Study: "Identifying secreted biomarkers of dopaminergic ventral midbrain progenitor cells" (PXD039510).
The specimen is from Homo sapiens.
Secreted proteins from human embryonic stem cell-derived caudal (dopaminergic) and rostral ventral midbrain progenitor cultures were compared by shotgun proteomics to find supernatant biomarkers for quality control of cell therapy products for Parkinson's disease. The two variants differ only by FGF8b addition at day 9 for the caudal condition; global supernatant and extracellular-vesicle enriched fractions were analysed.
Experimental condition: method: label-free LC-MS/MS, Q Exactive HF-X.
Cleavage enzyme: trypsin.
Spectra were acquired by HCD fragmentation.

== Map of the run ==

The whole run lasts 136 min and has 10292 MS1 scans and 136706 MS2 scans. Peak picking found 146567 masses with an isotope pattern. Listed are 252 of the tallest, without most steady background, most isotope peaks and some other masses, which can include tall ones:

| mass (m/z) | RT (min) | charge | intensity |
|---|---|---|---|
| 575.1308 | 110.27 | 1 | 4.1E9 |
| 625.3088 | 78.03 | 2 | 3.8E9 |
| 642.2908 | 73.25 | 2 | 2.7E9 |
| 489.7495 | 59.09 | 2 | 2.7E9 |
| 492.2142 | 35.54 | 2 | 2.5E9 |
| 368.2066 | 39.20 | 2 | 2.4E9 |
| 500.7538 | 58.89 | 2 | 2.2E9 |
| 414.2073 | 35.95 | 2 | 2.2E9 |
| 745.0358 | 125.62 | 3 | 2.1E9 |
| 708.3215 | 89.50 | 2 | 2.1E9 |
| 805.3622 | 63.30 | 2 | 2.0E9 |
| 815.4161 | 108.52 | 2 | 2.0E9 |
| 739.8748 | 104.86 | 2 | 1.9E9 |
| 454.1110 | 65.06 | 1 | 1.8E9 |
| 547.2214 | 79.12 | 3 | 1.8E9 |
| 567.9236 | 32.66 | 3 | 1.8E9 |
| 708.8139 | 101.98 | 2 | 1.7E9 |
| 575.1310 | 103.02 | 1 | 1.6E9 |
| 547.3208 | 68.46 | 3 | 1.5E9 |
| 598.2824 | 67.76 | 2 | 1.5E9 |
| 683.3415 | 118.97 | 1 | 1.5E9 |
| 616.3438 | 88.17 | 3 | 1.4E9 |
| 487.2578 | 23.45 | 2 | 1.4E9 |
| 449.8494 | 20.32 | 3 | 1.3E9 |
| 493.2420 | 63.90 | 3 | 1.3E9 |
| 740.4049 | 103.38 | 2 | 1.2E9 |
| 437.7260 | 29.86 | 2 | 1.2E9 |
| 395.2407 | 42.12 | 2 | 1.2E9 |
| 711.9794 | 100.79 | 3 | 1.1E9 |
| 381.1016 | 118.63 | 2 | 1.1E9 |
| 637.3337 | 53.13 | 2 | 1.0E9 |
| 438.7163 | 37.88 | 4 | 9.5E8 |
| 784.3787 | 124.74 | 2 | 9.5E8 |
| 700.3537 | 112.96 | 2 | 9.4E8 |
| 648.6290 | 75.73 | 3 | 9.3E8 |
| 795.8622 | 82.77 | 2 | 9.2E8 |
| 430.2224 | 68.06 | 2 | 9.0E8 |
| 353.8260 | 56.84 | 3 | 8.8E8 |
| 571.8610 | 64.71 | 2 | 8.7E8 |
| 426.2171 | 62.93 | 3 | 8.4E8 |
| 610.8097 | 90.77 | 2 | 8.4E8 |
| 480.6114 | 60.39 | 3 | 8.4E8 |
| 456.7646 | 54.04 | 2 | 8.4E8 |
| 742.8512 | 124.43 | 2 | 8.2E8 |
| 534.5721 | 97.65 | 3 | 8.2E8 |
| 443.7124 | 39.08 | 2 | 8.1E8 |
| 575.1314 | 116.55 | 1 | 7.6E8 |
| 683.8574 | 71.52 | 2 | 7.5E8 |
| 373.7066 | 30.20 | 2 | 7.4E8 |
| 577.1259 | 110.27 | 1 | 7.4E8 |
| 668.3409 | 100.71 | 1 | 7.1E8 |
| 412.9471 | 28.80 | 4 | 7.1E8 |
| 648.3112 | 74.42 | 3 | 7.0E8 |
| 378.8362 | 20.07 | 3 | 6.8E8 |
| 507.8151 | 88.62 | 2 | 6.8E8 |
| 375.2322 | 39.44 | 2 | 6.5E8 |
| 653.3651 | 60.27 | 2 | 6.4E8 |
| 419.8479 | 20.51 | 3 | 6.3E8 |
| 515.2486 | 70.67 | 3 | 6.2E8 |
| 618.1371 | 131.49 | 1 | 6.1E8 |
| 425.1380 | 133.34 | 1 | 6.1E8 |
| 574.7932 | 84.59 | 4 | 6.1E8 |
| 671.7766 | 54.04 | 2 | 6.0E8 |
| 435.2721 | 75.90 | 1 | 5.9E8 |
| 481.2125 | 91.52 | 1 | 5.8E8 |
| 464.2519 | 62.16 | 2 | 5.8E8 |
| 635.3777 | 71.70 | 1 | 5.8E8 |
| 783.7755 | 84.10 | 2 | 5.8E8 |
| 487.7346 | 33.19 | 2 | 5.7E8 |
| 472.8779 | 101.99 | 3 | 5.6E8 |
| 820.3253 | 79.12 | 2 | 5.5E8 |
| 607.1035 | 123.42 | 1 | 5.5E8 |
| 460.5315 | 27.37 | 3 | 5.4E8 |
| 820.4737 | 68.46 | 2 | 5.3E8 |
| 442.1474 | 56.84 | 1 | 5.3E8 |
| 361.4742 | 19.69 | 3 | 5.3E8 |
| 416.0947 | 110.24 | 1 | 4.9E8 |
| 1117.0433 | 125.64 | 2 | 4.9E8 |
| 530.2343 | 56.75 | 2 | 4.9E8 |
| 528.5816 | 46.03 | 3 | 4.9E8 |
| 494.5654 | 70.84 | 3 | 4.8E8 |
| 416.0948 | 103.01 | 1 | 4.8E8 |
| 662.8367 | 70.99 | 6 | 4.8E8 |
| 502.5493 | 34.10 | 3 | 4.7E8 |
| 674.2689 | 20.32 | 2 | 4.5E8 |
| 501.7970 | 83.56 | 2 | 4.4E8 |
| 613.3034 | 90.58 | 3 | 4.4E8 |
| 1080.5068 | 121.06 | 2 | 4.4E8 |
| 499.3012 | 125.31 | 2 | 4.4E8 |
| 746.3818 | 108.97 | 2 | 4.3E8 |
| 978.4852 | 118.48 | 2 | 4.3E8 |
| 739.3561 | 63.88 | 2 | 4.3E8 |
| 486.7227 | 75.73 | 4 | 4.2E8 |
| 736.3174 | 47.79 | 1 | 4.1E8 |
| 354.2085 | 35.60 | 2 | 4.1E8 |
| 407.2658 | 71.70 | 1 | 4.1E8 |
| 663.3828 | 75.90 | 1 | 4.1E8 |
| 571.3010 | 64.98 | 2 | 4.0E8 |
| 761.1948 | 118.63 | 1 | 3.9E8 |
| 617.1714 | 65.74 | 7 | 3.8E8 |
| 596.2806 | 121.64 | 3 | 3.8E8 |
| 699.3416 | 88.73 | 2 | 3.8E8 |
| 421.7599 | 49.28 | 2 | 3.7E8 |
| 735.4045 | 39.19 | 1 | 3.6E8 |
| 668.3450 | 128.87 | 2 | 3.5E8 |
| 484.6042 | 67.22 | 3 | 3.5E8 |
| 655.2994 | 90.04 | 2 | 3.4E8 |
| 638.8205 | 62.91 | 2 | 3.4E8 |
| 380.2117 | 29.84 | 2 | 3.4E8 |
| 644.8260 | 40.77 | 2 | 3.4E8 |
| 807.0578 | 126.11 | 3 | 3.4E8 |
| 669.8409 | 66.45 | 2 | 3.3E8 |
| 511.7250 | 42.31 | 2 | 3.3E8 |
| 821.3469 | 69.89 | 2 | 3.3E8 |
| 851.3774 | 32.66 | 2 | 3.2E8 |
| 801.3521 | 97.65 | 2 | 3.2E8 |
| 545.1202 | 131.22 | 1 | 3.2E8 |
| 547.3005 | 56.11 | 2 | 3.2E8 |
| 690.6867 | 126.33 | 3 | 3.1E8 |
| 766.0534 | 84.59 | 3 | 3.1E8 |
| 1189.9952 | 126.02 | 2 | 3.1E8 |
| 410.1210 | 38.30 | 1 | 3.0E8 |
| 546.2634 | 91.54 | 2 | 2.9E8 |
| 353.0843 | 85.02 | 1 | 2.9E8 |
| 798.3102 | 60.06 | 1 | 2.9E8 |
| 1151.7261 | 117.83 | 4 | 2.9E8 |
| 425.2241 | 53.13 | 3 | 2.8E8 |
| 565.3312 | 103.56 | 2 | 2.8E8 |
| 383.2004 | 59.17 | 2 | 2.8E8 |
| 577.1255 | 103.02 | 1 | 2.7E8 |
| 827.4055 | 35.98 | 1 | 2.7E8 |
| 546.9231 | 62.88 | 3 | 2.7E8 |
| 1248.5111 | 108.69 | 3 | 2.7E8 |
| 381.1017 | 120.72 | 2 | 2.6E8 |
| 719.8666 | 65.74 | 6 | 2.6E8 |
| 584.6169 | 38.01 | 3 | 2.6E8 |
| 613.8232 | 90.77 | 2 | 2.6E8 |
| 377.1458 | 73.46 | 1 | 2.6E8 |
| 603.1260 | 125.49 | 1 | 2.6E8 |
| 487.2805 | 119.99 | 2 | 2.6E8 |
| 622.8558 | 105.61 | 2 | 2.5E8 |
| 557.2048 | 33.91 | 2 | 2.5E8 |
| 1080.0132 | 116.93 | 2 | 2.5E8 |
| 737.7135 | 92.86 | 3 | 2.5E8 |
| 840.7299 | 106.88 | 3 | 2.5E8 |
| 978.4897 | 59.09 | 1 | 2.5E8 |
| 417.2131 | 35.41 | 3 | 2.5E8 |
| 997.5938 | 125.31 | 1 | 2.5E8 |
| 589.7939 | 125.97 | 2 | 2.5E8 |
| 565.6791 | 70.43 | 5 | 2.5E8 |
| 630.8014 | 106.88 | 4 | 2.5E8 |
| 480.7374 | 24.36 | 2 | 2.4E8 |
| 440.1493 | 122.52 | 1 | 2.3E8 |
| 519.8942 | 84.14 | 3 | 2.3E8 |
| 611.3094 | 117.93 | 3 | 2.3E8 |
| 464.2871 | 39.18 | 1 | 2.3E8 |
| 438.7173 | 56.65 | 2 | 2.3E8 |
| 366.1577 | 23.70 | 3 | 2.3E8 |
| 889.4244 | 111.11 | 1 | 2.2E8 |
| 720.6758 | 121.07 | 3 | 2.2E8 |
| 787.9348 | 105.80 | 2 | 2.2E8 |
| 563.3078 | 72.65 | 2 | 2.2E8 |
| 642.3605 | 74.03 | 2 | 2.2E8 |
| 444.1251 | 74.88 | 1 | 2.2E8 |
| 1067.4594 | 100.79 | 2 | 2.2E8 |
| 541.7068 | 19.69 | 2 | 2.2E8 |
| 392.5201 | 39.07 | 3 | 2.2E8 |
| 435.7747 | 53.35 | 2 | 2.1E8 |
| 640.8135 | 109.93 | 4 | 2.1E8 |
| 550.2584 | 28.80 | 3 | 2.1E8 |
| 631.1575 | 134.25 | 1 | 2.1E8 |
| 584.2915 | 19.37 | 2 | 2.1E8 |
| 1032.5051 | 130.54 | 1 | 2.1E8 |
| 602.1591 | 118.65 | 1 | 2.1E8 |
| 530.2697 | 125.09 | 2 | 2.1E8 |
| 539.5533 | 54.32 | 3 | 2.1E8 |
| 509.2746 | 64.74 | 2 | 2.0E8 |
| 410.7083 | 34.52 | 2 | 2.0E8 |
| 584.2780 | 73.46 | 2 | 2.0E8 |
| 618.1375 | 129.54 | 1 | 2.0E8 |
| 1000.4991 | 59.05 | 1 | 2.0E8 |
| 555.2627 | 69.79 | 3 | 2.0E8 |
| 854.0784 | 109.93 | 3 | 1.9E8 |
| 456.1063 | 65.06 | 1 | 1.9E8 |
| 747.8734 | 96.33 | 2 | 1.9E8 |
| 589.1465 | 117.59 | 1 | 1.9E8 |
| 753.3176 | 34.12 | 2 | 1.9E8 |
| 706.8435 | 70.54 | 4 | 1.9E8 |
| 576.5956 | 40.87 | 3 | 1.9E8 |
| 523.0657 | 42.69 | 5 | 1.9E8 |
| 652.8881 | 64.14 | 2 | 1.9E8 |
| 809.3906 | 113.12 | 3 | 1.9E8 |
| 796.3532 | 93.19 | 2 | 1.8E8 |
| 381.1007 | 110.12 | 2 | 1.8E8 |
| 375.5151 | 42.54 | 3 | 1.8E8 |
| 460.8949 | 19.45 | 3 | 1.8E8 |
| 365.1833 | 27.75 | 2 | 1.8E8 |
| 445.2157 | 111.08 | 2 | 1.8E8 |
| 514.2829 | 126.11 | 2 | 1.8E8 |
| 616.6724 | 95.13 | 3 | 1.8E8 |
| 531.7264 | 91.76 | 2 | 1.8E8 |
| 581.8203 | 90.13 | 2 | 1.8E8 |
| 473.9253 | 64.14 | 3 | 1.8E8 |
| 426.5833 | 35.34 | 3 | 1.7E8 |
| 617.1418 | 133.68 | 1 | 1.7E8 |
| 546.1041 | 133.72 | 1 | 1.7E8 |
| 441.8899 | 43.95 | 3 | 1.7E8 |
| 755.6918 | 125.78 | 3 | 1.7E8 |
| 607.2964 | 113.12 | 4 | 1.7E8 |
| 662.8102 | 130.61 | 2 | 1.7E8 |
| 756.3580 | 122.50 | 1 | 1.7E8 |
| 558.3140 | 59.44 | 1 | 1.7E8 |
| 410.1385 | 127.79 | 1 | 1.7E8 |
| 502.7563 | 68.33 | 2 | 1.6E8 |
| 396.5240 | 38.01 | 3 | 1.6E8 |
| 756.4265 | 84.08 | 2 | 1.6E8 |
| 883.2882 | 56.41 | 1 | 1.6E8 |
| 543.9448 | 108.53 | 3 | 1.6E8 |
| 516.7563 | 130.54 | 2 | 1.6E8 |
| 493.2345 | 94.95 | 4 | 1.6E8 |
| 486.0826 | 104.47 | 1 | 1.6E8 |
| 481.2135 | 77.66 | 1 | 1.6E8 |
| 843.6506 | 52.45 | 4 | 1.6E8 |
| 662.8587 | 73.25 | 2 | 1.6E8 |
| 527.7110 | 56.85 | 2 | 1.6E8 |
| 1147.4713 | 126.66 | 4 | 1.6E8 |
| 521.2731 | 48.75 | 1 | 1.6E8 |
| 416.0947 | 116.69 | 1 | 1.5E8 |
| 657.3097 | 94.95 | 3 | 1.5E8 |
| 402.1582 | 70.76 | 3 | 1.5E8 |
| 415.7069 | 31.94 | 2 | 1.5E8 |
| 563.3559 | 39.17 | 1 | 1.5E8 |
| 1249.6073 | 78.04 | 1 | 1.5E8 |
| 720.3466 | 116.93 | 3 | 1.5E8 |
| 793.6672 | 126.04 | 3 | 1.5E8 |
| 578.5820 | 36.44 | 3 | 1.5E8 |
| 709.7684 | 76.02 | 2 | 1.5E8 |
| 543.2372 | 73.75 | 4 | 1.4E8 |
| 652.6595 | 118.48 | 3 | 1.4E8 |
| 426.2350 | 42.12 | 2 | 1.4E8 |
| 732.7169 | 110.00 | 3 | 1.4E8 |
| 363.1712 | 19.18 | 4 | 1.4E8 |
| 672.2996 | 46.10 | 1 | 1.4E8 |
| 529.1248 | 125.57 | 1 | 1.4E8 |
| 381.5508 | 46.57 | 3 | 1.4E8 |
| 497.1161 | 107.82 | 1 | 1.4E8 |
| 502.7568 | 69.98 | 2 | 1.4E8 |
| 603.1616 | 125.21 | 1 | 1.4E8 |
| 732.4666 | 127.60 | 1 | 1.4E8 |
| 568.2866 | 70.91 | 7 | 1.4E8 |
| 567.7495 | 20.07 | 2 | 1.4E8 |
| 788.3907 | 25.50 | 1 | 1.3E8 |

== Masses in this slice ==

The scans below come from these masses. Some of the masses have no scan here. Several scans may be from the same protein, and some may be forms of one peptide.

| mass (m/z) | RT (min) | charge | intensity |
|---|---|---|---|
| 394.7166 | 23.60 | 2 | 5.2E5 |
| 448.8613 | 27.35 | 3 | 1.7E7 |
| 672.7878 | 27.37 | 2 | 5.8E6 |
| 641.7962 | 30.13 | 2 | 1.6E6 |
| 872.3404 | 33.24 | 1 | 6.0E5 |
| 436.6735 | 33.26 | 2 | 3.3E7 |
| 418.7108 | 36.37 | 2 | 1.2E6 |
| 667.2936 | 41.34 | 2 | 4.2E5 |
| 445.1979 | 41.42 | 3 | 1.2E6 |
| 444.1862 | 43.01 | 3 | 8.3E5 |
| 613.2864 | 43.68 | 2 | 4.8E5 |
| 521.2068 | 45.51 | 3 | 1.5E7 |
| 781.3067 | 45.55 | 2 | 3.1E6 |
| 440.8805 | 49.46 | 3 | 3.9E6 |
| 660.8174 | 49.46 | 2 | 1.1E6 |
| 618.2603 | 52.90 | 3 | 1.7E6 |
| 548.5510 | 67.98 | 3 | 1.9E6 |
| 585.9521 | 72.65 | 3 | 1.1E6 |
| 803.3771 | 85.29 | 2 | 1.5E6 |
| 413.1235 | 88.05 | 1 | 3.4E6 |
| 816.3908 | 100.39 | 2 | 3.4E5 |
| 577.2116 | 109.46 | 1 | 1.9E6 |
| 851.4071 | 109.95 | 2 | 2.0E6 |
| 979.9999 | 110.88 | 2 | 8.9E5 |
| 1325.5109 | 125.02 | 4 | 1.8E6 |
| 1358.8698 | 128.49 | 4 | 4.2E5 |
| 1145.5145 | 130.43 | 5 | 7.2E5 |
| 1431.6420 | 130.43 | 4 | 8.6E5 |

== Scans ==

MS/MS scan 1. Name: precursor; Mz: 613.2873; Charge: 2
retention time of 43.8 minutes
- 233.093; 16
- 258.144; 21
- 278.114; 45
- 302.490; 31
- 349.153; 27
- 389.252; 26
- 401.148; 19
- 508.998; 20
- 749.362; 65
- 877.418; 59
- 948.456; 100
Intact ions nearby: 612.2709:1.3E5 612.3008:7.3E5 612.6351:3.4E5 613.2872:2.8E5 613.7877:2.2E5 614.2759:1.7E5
Explained peaks: b2+ 278.114; b3+ 349.153; y3+ 389.252; y6+ 749.362; y7+ 877.418; y8+ 948.456
Peptide: YNAQCQETIR
Conf.: highly likely
Source protein: Midkine (MDK, P21741)

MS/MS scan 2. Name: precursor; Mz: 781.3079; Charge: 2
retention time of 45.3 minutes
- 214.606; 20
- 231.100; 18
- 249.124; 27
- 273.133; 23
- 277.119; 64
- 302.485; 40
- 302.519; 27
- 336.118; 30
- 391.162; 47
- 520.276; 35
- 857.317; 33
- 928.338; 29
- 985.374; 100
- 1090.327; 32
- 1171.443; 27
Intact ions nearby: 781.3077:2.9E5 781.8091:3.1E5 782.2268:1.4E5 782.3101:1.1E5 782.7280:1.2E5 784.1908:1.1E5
Explained peaks: a2+ 249.124; b2+ 277.119; b3+ 391.162; y6+ 520.276; y8+ 857.317; y9+ 928.338; y10+ 985.374; y11+ 1171.443
Peptide: FENWGAC[Cysteinyl]DGGTGTK
Conf.: about even
Source protein: Midkine (MDK, P21741), if the peptide is right

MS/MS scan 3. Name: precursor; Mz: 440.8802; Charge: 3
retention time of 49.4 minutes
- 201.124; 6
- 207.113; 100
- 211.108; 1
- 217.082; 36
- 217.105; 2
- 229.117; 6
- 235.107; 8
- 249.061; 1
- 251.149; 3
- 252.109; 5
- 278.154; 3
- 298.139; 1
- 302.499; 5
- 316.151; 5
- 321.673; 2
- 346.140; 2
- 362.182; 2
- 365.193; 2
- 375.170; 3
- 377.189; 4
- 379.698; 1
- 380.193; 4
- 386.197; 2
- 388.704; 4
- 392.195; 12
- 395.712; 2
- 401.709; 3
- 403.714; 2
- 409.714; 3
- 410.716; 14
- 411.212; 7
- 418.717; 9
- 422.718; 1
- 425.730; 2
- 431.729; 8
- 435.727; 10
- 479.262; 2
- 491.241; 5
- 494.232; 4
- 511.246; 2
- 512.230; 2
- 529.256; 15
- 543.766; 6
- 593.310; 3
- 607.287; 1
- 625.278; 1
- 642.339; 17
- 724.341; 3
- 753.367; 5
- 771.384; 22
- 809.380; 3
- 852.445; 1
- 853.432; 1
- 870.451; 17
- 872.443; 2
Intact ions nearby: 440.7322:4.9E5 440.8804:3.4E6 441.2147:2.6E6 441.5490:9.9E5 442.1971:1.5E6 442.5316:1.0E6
Explained peaks: int(EV-CO) 201.124; a2+ 207.113; int(EV-H2O) 211.108; int(SE) 217.082; int(EV) 229.117; b2+ 235.107; int(LH) 251.149; int(HN) 252.109; y2+ 278.154; int(SEV-H2O) 298.139; int(SEV) 316.151; y5++ 321.673; int(ELH-H2O) 362.182; int(LHN) 365.193; y3-NH3+ 375.170; y6-H2O++ 377.189; int(ELH) 380.193; y6++ 386.197; y3+ 392.195; y7++ 435.727; int(VELH) 479.262; y8-H2O++ 491.241; int(ELHN) 494.232; y4-H2O+ 511.246; y4-NH3+ 512.230; y4+ 529.256; y9++ 543.766; y5+ 642.339; y6-H2O+ 753.367; y6+ 771.384; y7-H2O+ 852.445; y7-NH3+ 853.432; y7+ 870.451
Peptide: SFSEVELHNMK
Conf.: almost certain
Source protein: Dystroglycan 1 (DAG1, Q14118)

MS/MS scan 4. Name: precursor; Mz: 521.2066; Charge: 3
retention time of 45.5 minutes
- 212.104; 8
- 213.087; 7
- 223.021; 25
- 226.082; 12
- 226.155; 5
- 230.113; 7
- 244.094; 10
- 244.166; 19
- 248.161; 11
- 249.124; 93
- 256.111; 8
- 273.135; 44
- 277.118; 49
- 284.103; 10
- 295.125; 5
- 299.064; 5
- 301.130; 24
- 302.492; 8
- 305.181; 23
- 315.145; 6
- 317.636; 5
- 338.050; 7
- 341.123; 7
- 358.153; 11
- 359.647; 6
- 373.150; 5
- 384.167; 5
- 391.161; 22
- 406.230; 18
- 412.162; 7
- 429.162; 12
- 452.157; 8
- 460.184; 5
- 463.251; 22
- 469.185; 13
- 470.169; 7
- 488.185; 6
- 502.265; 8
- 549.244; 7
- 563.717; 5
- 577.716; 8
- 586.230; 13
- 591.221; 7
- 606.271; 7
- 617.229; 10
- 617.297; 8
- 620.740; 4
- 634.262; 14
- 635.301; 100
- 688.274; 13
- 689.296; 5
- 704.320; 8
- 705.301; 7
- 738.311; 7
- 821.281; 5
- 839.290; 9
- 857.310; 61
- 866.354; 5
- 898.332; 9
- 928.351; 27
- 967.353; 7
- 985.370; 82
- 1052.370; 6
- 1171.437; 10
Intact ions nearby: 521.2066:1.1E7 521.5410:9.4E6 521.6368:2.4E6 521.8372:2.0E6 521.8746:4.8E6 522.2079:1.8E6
Explained peaks: int(EN-H2O) 226.082; int(EN) 244.094; y2+ 248.161; a2+ 249.124; int(NW-CO) 273.135; b2+ 277.118; int(NW) 301.130; y3+ 305.181; int(WGA) 315.145; int(C[Cysteinyl]D) 338.050; int(NWG) 358.153; b3-H2O+ 373.150; b3+ 391.161; y4+ 406.230; y8++ 429.162; y5+ 463.251; y6-H2O+ 502.265; y11-NH3++ 577.716; y11++ 586.230; a5+ 606.271; b5+ 634.262; y7+ 635.301; b6-NH3+ 688.274; b6+ 705.301; y8+ 857.310; y9+ 928.351; y10-H2O+ 967.353; y10+ 985.370
Peptide: FENWGAC[Cysteinyl]DGGTGTK
Conf.: highly likely
Source protein: Midkine (MDK, P21741)

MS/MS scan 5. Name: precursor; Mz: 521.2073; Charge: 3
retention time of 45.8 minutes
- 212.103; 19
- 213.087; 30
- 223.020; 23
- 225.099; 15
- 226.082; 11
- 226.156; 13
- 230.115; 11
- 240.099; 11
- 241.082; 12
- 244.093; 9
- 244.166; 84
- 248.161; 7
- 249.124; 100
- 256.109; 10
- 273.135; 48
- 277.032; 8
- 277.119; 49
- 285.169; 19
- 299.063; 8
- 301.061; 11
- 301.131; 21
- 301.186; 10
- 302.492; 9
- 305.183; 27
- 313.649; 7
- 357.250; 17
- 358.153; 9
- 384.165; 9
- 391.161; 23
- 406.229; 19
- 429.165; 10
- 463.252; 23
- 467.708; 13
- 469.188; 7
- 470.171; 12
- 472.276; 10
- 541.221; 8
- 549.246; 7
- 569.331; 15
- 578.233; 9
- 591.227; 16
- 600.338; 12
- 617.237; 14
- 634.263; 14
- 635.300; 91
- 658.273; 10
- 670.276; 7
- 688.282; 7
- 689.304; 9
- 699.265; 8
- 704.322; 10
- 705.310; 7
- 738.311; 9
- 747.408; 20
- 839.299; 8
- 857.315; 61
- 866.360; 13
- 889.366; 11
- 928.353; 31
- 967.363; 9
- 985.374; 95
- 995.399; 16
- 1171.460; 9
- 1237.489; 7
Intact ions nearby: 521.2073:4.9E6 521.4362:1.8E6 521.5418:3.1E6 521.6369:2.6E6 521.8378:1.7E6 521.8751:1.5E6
The same precursor as scan 4 and at about the same time. Recurring here: scan 4's y3+, y4+, y5+, y7+, y8+, y8++, y9+ and y10+.
Explained peaks: int(EN-H2O) 226.082; int(EN) 244.093; y2+ 248.161; a2+ 249.124; int(NW-CO) 273.135; b2+ 277.119; int(NW) 301.131; y3+ 305.183; int(NWG) 358.153; b3+ 391.161; y4+ 406.229; y8++ 429.165; y5+ 463.252; b5-NH3+ 617.237; b5+ 634.263; y7+ 635.300; y13-NH3++ 699.265; y8-H2O+ 839.299; y8+ 857.315; y9+ 928.353; y10-H2O+ 967.363; y10+ 985.374; y11+ 1171.460
Peptide: FENWGAC[Cysteinyl]DGGTGTK
Conf.: highly likely
Source protein: Midkine (MDK, P21741)

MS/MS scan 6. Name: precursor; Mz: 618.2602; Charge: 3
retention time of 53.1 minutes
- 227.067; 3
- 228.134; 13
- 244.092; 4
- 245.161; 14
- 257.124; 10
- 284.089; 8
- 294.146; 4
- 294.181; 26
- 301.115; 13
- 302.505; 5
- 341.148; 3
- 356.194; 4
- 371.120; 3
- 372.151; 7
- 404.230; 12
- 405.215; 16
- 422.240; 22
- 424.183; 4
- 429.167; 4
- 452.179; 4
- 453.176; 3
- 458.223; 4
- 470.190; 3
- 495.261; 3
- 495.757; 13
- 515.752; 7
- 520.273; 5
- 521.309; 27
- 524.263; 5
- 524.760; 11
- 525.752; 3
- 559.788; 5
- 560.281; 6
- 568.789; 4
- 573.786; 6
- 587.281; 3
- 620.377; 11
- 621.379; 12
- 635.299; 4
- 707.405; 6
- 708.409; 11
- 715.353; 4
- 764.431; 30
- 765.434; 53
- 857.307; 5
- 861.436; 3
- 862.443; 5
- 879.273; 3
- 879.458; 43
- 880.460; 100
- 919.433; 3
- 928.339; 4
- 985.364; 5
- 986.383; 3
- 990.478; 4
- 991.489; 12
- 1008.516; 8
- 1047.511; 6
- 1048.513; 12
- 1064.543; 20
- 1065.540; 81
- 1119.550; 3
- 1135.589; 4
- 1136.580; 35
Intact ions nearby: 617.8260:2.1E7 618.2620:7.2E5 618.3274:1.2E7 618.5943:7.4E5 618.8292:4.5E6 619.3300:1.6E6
Explained peaks: y8++ 429.167; y6+ 520.273; y7+ 635.299; y8+ 857.307; y9+ 928.339; y10+ 985.364
Peptide: YKFENWGAC[Cysteinyl]DGGTGTK
Conf.: about even
Source protein: Midkine (MDK, P21741), if the peptide is right

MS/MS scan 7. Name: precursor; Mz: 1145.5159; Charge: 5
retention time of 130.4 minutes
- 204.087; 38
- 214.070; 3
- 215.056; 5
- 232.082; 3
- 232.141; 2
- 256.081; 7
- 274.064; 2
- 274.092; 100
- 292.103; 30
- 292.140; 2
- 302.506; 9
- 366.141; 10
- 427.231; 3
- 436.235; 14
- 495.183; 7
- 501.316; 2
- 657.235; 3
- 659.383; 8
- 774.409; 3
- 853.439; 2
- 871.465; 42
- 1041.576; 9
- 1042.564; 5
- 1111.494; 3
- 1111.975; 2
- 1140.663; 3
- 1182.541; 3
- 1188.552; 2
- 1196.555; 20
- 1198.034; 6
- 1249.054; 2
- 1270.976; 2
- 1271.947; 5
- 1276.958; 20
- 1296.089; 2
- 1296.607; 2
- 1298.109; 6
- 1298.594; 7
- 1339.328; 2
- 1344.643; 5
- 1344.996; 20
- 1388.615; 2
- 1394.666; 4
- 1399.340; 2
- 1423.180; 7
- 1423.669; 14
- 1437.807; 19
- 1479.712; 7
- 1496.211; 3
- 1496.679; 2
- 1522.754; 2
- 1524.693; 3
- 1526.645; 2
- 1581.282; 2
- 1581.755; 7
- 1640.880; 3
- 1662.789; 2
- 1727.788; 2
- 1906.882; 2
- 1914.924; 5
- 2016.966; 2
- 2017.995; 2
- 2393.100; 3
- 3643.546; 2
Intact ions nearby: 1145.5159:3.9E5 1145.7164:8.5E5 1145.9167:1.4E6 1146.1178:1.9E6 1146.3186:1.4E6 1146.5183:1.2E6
Explained peaks: nothing assigned
Peptide: none found

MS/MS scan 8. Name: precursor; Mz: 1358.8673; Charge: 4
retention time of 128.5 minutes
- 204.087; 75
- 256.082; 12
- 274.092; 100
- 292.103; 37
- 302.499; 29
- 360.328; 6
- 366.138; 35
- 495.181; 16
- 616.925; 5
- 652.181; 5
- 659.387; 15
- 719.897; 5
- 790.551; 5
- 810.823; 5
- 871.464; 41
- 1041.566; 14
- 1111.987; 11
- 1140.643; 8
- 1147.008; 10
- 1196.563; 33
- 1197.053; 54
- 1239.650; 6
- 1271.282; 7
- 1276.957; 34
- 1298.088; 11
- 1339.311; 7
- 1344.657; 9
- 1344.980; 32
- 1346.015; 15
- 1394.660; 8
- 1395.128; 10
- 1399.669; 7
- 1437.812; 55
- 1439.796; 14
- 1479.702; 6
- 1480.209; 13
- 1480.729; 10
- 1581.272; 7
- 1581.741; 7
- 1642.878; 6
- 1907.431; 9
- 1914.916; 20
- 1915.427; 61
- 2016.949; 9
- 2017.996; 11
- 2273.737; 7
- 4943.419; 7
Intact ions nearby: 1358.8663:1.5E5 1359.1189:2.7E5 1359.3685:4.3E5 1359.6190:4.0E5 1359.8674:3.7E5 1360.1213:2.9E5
Explained peaks: nothing assigned
Peptide: none found

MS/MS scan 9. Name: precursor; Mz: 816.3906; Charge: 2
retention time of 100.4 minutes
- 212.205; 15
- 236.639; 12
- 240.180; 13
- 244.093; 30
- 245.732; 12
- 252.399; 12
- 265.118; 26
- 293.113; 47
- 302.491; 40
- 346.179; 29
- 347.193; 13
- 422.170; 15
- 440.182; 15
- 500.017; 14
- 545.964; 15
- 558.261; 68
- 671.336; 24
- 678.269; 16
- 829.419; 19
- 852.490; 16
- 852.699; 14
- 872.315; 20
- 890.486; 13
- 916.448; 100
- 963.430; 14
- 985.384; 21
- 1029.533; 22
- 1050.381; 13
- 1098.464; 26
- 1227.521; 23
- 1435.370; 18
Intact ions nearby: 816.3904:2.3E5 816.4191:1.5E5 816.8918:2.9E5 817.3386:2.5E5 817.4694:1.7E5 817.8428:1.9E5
Explained peaks: a2+ 265.118; b2+ 293.113; y3+ 346.179; b3-H2O+ 422.170; b3+ 440.182; y5+ 558.261; y6+ 671.336; y8+ 829.419; y9+ 916.448; y10+ 1029.533
Peptide: EYFYISSAIPDNGR
Conf.: almost certain
Source protein: Ephrin-A5 (EFNA5, P52803)

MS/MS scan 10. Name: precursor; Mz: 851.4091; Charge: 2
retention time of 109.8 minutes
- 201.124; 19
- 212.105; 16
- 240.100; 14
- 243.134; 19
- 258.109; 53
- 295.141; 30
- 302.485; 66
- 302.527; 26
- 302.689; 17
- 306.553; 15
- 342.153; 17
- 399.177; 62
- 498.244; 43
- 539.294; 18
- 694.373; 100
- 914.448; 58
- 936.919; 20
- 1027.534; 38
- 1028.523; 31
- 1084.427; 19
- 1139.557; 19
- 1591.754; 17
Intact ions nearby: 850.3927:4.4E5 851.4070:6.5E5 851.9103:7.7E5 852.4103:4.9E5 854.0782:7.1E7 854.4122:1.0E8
Explained peaks: b3-H2O+ 240.100; b3+ 258.109; y2+ 342.153; y3+ 399.177; y4+ 498.244; int(PVVGW) 539.294; y6+ 694.373; y8+ 914.448; y9+ 1027.534
Peptide: EGAMSAQLGYPVVGWH
Conf.: highly likely
Source protein: Dystroglycan 1 (DAG1, Q14118)

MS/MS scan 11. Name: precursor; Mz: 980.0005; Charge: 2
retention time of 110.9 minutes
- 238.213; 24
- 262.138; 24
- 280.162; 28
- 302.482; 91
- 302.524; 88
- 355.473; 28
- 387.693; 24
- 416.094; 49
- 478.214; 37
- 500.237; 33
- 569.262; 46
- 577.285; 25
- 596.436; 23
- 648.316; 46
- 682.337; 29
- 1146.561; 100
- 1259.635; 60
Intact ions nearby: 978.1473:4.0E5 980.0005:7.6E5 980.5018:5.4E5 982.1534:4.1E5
Explained peaks: y2+ 262.138; b3-H2O+ 280.162; y4+ 478.214; b5+ 500.237; b6-H2O+ 569.262; y5+ 577.285; y6+ 648.316; b7-H2O+ 682.337; y11+ 1146.561; y12+ 1259.635
Peptide: SPLSDSILGEQALAVTDDK
Conf.: highly likely
Source protein: Transmembrane protein 132A (TMEM132A, Q24JP5)

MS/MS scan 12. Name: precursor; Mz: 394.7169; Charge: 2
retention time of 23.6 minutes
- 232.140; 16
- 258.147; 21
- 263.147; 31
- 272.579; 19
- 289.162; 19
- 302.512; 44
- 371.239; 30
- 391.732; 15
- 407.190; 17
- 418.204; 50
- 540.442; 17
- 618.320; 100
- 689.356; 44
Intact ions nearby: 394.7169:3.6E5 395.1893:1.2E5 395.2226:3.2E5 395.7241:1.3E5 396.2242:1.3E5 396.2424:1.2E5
Explained peaks: y2+ 232.140; b3+ 258.147; y3+ 289.162; y4+ 418.204; y6+ 618.320; y7+ 689.356
Peptide: VASLEGGR
Conf.: almost certain
Source protein: Transmembrane protein 132A (TMEM132A, Q24JP5)

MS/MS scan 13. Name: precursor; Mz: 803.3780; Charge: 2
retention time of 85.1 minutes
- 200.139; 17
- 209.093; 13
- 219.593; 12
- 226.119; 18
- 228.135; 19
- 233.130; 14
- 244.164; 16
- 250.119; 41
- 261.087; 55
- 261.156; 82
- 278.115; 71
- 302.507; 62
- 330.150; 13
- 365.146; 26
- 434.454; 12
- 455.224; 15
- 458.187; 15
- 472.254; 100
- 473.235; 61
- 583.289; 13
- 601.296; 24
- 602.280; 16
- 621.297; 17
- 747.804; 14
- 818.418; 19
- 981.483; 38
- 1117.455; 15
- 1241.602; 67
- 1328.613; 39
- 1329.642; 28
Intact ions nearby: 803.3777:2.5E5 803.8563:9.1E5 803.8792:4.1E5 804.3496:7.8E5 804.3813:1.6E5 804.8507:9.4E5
Explained peaks: a2+ 250.119; b2-NH3+ 261.087; b2+ 278.115; b3+ 365.146; y10++ 621.297; y7+ 818.418; y8+ 981.483; y10+ 1241.602; y11+ 1328.613
Peptide: NYSPYYNTIDDLK
Conf.: more likely than not
Source protein: Keratin, type I cytoskeletal 9 (KRT9, P35527) (or a close relative), a common contaminant, if the peptide is right

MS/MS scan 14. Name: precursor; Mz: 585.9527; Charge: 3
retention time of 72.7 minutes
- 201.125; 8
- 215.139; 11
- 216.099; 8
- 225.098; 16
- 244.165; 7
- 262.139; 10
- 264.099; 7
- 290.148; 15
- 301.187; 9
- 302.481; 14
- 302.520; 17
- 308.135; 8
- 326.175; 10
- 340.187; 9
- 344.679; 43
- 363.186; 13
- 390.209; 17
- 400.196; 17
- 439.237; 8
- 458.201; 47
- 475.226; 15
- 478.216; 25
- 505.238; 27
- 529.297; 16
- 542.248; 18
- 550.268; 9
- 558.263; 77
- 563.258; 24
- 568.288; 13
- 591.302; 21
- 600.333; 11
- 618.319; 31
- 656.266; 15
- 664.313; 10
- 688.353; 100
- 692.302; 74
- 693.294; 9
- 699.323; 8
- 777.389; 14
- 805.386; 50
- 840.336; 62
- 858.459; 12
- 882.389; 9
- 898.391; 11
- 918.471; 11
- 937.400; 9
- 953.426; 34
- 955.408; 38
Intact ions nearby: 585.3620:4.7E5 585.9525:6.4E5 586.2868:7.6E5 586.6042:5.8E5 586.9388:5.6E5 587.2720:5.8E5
Explained peaks: y2+ 262.139; y6++ 344.679; y3+ 363.186; y4+ 478.216; int(PLDTD) 542.248; y5+ 591.302; b6+ 656.266; y6+ 688.353; y14++ 777.389; b15++ 805.386; y8+ 858.459; b8+ 898.391; b9-H2O+ 937.400; b9+ 955.408
Peptide: DSQSHTLEGLPLDTDK
Conf.: almost certain
Source protein: Dystroglycan 1 (DAG1, Q14118)

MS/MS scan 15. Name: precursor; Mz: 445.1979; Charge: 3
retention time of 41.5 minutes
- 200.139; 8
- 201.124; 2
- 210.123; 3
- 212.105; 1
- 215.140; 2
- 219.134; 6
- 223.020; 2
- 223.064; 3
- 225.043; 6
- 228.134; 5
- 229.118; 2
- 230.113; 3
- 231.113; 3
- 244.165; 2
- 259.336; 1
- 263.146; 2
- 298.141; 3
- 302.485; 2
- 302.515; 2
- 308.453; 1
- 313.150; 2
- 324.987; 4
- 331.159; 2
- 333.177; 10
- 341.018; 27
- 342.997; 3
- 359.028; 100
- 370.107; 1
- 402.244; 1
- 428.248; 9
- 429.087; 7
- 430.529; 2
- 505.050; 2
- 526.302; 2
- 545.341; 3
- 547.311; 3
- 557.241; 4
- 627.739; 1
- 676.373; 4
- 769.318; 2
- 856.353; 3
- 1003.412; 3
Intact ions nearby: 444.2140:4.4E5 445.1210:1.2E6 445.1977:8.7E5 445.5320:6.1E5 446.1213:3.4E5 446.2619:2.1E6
Explained peaks: b3-H2O+ 313.150; b3+ 331.159; y3+ 333.177; y4-H2O+ 428.248; y5+ 547.311; y9-H2O++ 557.241; y6+ 769.318; y7+ 856.353; y8+ 1003.412
Peptide: TTQFSC[Cysteinyl]TLGEK
Conf.: highly likely
Source protein: Fatty acid-binding protein 5 (FABP5, Q01469)

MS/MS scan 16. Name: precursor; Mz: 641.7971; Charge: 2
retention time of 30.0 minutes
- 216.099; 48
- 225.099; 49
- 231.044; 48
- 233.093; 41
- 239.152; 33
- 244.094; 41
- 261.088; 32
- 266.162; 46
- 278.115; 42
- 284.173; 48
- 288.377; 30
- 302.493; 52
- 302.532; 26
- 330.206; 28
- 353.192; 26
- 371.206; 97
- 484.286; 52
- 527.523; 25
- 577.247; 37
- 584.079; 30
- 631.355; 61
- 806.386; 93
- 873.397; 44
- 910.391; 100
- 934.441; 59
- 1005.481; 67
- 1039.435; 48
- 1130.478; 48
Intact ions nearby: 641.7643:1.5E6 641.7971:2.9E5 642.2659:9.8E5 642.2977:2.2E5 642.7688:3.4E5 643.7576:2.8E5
Against scan 1, the neutral mass is about 57.02 Da heavier. Recurring here: that scan's b2+. Shifted by that mass: scan 1's y6+ to 806.386, y7+ to 934.441, y8+ to 1005.481.
Explained peaks: b2-NH3+ 261.088; b2+ 278.115; y6+ 806.386; y7+ 934.441; y8+ 1005.481
Peptide: YNAQC[Carbamidomethyl]QETIR
Conf.: highly likely
Source protein: Midkine (MDK, P21741)

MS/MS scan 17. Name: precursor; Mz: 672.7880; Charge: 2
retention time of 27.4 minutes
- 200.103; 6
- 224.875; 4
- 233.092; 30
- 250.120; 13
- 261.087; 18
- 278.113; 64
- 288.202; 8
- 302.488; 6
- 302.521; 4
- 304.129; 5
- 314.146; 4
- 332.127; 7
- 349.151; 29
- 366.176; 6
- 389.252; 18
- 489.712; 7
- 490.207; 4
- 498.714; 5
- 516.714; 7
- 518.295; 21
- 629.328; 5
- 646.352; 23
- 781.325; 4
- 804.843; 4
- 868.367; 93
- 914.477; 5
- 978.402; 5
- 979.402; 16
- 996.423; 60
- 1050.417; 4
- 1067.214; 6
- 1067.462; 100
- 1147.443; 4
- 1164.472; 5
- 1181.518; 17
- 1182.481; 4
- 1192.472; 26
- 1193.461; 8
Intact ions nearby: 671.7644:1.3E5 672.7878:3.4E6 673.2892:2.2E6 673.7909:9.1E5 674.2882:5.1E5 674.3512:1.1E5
Compared with scan 16, this peptide measures about 61.98 Da heavier. The peaks in common include that scan's b2+. Moved by the same mass: scan 16's y6+ to 868.367, y7+ to 996.423, y8+ to 1067.462.
Explained peaks: int(AQ) 200.103; a2+ 250.120; b2-NH3+ 261.087; b2+ 278.113; y2+ 288.202; int(NAQ) 314.146; b3-NH3+ 332.127; b3+ 349.151; y3+ 389.252; y7-H2O++ 489.712; y7-NH3++ 490.207; y7++ 498.714; y4+ 518.295; y5-NH3+ 629.328; y5+ 646.352; y6+ 868.367; y7-NH3+ 979.402; y7+ 996.423; y8+ 1067.462; y9-NH3+ 1164.472
Peptide: YNAQC[Cysteinyl]QETIR
Conf.: highly likely
Source protein: Midkine (MDK, P21741)

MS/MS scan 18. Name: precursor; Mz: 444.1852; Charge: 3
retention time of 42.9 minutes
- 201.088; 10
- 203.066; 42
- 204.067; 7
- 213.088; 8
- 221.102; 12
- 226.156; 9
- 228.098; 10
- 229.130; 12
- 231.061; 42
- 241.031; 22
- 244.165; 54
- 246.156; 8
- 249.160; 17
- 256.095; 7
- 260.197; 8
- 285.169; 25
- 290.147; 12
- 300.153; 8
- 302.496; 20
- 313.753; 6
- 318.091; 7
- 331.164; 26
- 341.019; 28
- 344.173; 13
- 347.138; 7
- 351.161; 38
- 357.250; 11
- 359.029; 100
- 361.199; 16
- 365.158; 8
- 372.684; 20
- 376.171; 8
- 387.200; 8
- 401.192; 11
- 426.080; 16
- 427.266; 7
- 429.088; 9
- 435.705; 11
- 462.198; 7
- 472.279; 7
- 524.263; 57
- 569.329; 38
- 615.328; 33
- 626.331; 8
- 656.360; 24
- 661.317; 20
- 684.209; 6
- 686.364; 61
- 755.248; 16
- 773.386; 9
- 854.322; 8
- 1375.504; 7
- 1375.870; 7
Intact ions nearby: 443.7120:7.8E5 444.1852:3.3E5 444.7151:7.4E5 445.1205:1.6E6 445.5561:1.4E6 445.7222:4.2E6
Explained peaks: a2+ 249.160; y2+ 290.147; y4+ 462.198; y5+ 684.209; y6+ 755.248; y7+ 854.322
Peptide: YLAEVAC[Cysteinyl]GDDR
Conf.: about even
Source protein: 14-3-3 protein theta (YWHAQ, P27348), if the peptide is right

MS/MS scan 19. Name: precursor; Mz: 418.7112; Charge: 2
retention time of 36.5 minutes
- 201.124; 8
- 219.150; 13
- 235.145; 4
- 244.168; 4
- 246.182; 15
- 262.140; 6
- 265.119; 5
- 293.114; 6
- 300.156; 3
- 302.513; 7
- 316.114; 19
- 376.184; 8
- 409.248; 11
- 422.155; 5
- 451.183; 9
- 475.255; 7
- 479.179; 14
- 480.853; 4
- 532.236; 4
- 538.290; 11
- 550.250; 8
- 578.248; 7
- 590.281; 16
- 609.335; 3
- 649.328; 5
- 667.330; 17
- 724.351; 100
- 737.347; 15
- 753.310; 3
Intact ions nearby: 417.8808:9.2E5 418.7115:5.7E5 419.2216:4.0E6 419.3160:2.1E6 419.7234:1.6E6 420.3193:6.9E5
Explained peaks: a2+ 219.150; y2+ 262.140; y3+ 376.184; y4+ 475.255; y5+ 590.281; y6+ 737.347
Peptide: VFDVNDK
Conf.: almost certain
Source protein: Ephrin-A5 (EFNA5, P52803)

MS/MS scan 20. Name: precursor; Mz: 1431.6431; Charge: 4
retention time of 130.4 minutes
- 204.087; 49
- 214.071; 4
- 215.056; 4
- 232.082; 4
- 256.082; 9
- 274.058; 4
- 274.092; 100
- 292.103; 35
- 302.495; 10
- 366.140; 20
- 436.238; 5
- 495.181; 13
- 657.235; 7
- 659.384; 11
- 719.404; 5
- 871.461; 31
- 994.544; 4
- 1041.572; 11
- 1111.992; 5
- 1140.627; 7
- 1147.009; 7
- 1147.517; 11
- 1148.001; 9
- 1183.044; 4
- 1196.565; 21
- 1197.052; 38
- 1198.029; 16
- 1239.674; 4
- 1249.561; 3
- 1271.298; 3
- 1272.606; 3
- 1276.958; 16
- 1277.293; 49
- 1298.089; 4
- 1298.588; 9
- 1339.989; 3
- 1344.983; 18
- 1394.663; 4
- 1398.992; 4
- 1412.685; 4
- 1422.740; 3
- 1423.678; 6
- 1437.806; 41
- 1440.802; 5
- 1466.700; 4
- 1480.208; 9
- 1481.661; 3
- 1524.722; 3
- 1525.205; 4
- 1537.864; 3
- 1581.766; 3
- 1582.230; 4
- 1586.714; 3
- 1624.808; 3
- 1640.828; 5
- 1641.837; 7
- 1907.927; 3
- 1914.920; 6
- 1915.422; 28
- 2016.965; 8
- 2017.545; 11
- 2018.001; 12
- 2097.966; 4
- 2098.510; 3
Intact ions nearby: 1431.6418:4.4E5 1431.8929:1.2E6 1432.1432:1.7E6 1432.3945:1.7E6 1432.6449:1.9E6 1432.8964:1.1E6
Explained peaks: nothing assigned
Peptide: none found

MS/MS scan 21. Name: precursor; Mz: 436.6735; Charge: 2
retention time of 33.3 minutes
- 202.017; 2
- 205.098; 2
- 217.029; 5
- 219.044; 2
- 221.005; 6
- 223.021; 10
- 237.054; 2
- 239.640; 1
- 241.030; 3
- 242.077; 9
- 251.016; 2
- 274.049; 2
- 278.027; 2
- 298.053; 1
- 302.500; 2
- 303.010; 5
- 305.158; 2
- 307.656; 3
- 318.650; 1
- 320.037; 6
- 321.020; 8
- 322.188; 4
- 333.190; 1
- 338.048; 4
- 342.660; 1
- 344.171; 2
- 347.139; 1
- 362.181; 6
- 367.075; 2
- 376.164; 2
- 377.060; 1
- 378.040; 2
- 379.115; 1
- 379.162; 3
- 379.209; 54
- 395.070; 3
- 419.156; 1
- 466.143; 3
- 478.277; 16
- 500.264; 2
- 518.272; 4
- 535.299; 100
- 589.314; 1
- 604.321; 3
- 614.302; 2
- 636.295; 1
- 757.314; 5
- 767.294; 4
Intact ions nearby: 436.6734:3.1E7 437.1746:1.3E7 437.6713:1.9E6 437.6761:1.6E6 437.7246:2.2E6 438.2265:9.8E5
Explained peaks: int(GF) 205.098; y4++ 239.640; y2-NH3+ 305.158; b2-H2O+ 320.037; y2+ 322.188; b2+ 338.048; y3-NH3+ 362.181; a3+ 367.075; b3-H2O+ 377.060; y6++ 379.162; y3+ 379.209; b3+ 395.070; y4+ 478.277; y5-NH3+ 518.272; y5+ 535.299; y6+ 757.314
Peptide: DC[Cysteinyl]GVGFR
Conf.: highly likely
Source protein: Midkine (MDK, P21741)

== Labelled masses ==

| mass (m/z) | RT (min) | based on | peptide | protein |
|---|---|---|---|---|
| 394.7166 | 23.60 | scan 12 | VASLEGGR | TMEM132A |
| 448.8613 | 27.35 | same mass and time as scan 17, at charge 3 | YNAQC[Cysteinyl]QETIR | MDK |
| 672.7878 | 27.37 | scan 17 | YNAQC[Cysteinyl]QETIR | MDK |
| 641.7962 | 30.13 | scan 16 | YNAQC[Carbamidomethyl]QETIR | MDK |
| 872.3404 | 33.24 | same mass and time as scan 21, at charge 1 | DC[Cysteinyl]GVGFR | MDK |
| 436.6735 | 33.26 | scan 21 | DC[Cysteinyl]GVGFR | MDK |
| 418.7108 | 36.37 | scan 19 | VFDVNDK | EFNA5 |
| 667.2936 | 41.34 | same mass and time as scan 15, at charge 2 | TTQFSC[Cysteinyl]TLGEK | FABP5 |
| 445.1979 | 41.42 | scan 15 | TTQFSC[Cysteinyl]TLGEK | FABP5 |
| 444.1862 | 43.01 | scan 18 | YLAEVAC[Cysteinyl]GDDR (only a guess) | YWHAQ, if the peptide is right |
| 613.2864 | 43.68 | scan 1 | YNAQCQETIR | MDK |
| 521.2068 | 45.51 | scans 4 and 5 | FENWGAC[Cysteinyl]DGGTGTK | MDK |
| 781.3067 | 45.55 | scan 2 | FENWGAC[Cysteinyl]DGGTGTK (only a guess) | MDK, if the peptide is right |
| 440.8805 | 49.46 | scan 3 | SFSEVELHNMK | DAG1 |
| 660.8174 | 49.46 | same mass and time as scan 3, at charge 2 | SFSEVELHNMK | DAG1 |
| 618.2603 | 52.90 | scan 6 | YKFENWGAC[Cysteinyl]DGGTGTK (only a guess) | MDK, if the peptide is right |
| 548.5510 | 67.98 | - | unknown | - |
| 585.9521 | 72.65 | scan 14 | DSQSHTLEGLPLDTDK | DAG1 |
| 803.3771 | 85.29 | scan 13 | NYSPYYNTIDDLK (uncertain) | KRT9 (or a close relative), a contaminant, if the peptide is right |
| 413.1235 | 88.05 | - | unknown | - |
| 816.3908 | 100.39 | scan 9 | EYFYISSAIPDNGR | EFNA5 |
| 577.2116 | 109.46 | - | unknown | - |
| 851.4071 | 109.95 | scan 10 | EGAMSAQLGYPVVGWH | DAG1 |
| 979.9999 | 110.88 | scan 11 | SPLSDSILGEQALAVTDDK | TMEM132A |
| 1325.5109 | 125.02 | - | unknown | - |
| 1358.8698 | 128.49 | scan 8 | unknown | - |
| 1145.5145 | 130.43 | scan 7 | unknown | - |
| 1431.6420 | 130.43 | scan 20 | unknown | - |

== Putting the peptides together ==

- Scans 1, 4, 5, 16, 17 and 21: 3 peptides of Midkine (MDK, P21741). These scans cover residues 51-57, 88-101 and 112-121 of its 143 residues. Scans 2 and 6 may belong here too.
- Scans 3, 10 and 14: 3 peptides of Dystroglycan 1 (DAG1, Q14118). These scans cover residues 111-126, 216-226 and 283-298 of its 895 residues.
- Scans 9 and 19: 2 peptides of Ephrin-A5 (EFNA5, P52803). These scans cover residues 135-148 and 174-180 of its 228 residues.
- Scans 11 and 12: 2 peptides of Transmembrane protein 132A (TMEM132A, Q24JP5). These scans cover residues 592-599 and 615-633 of its 1023 residues.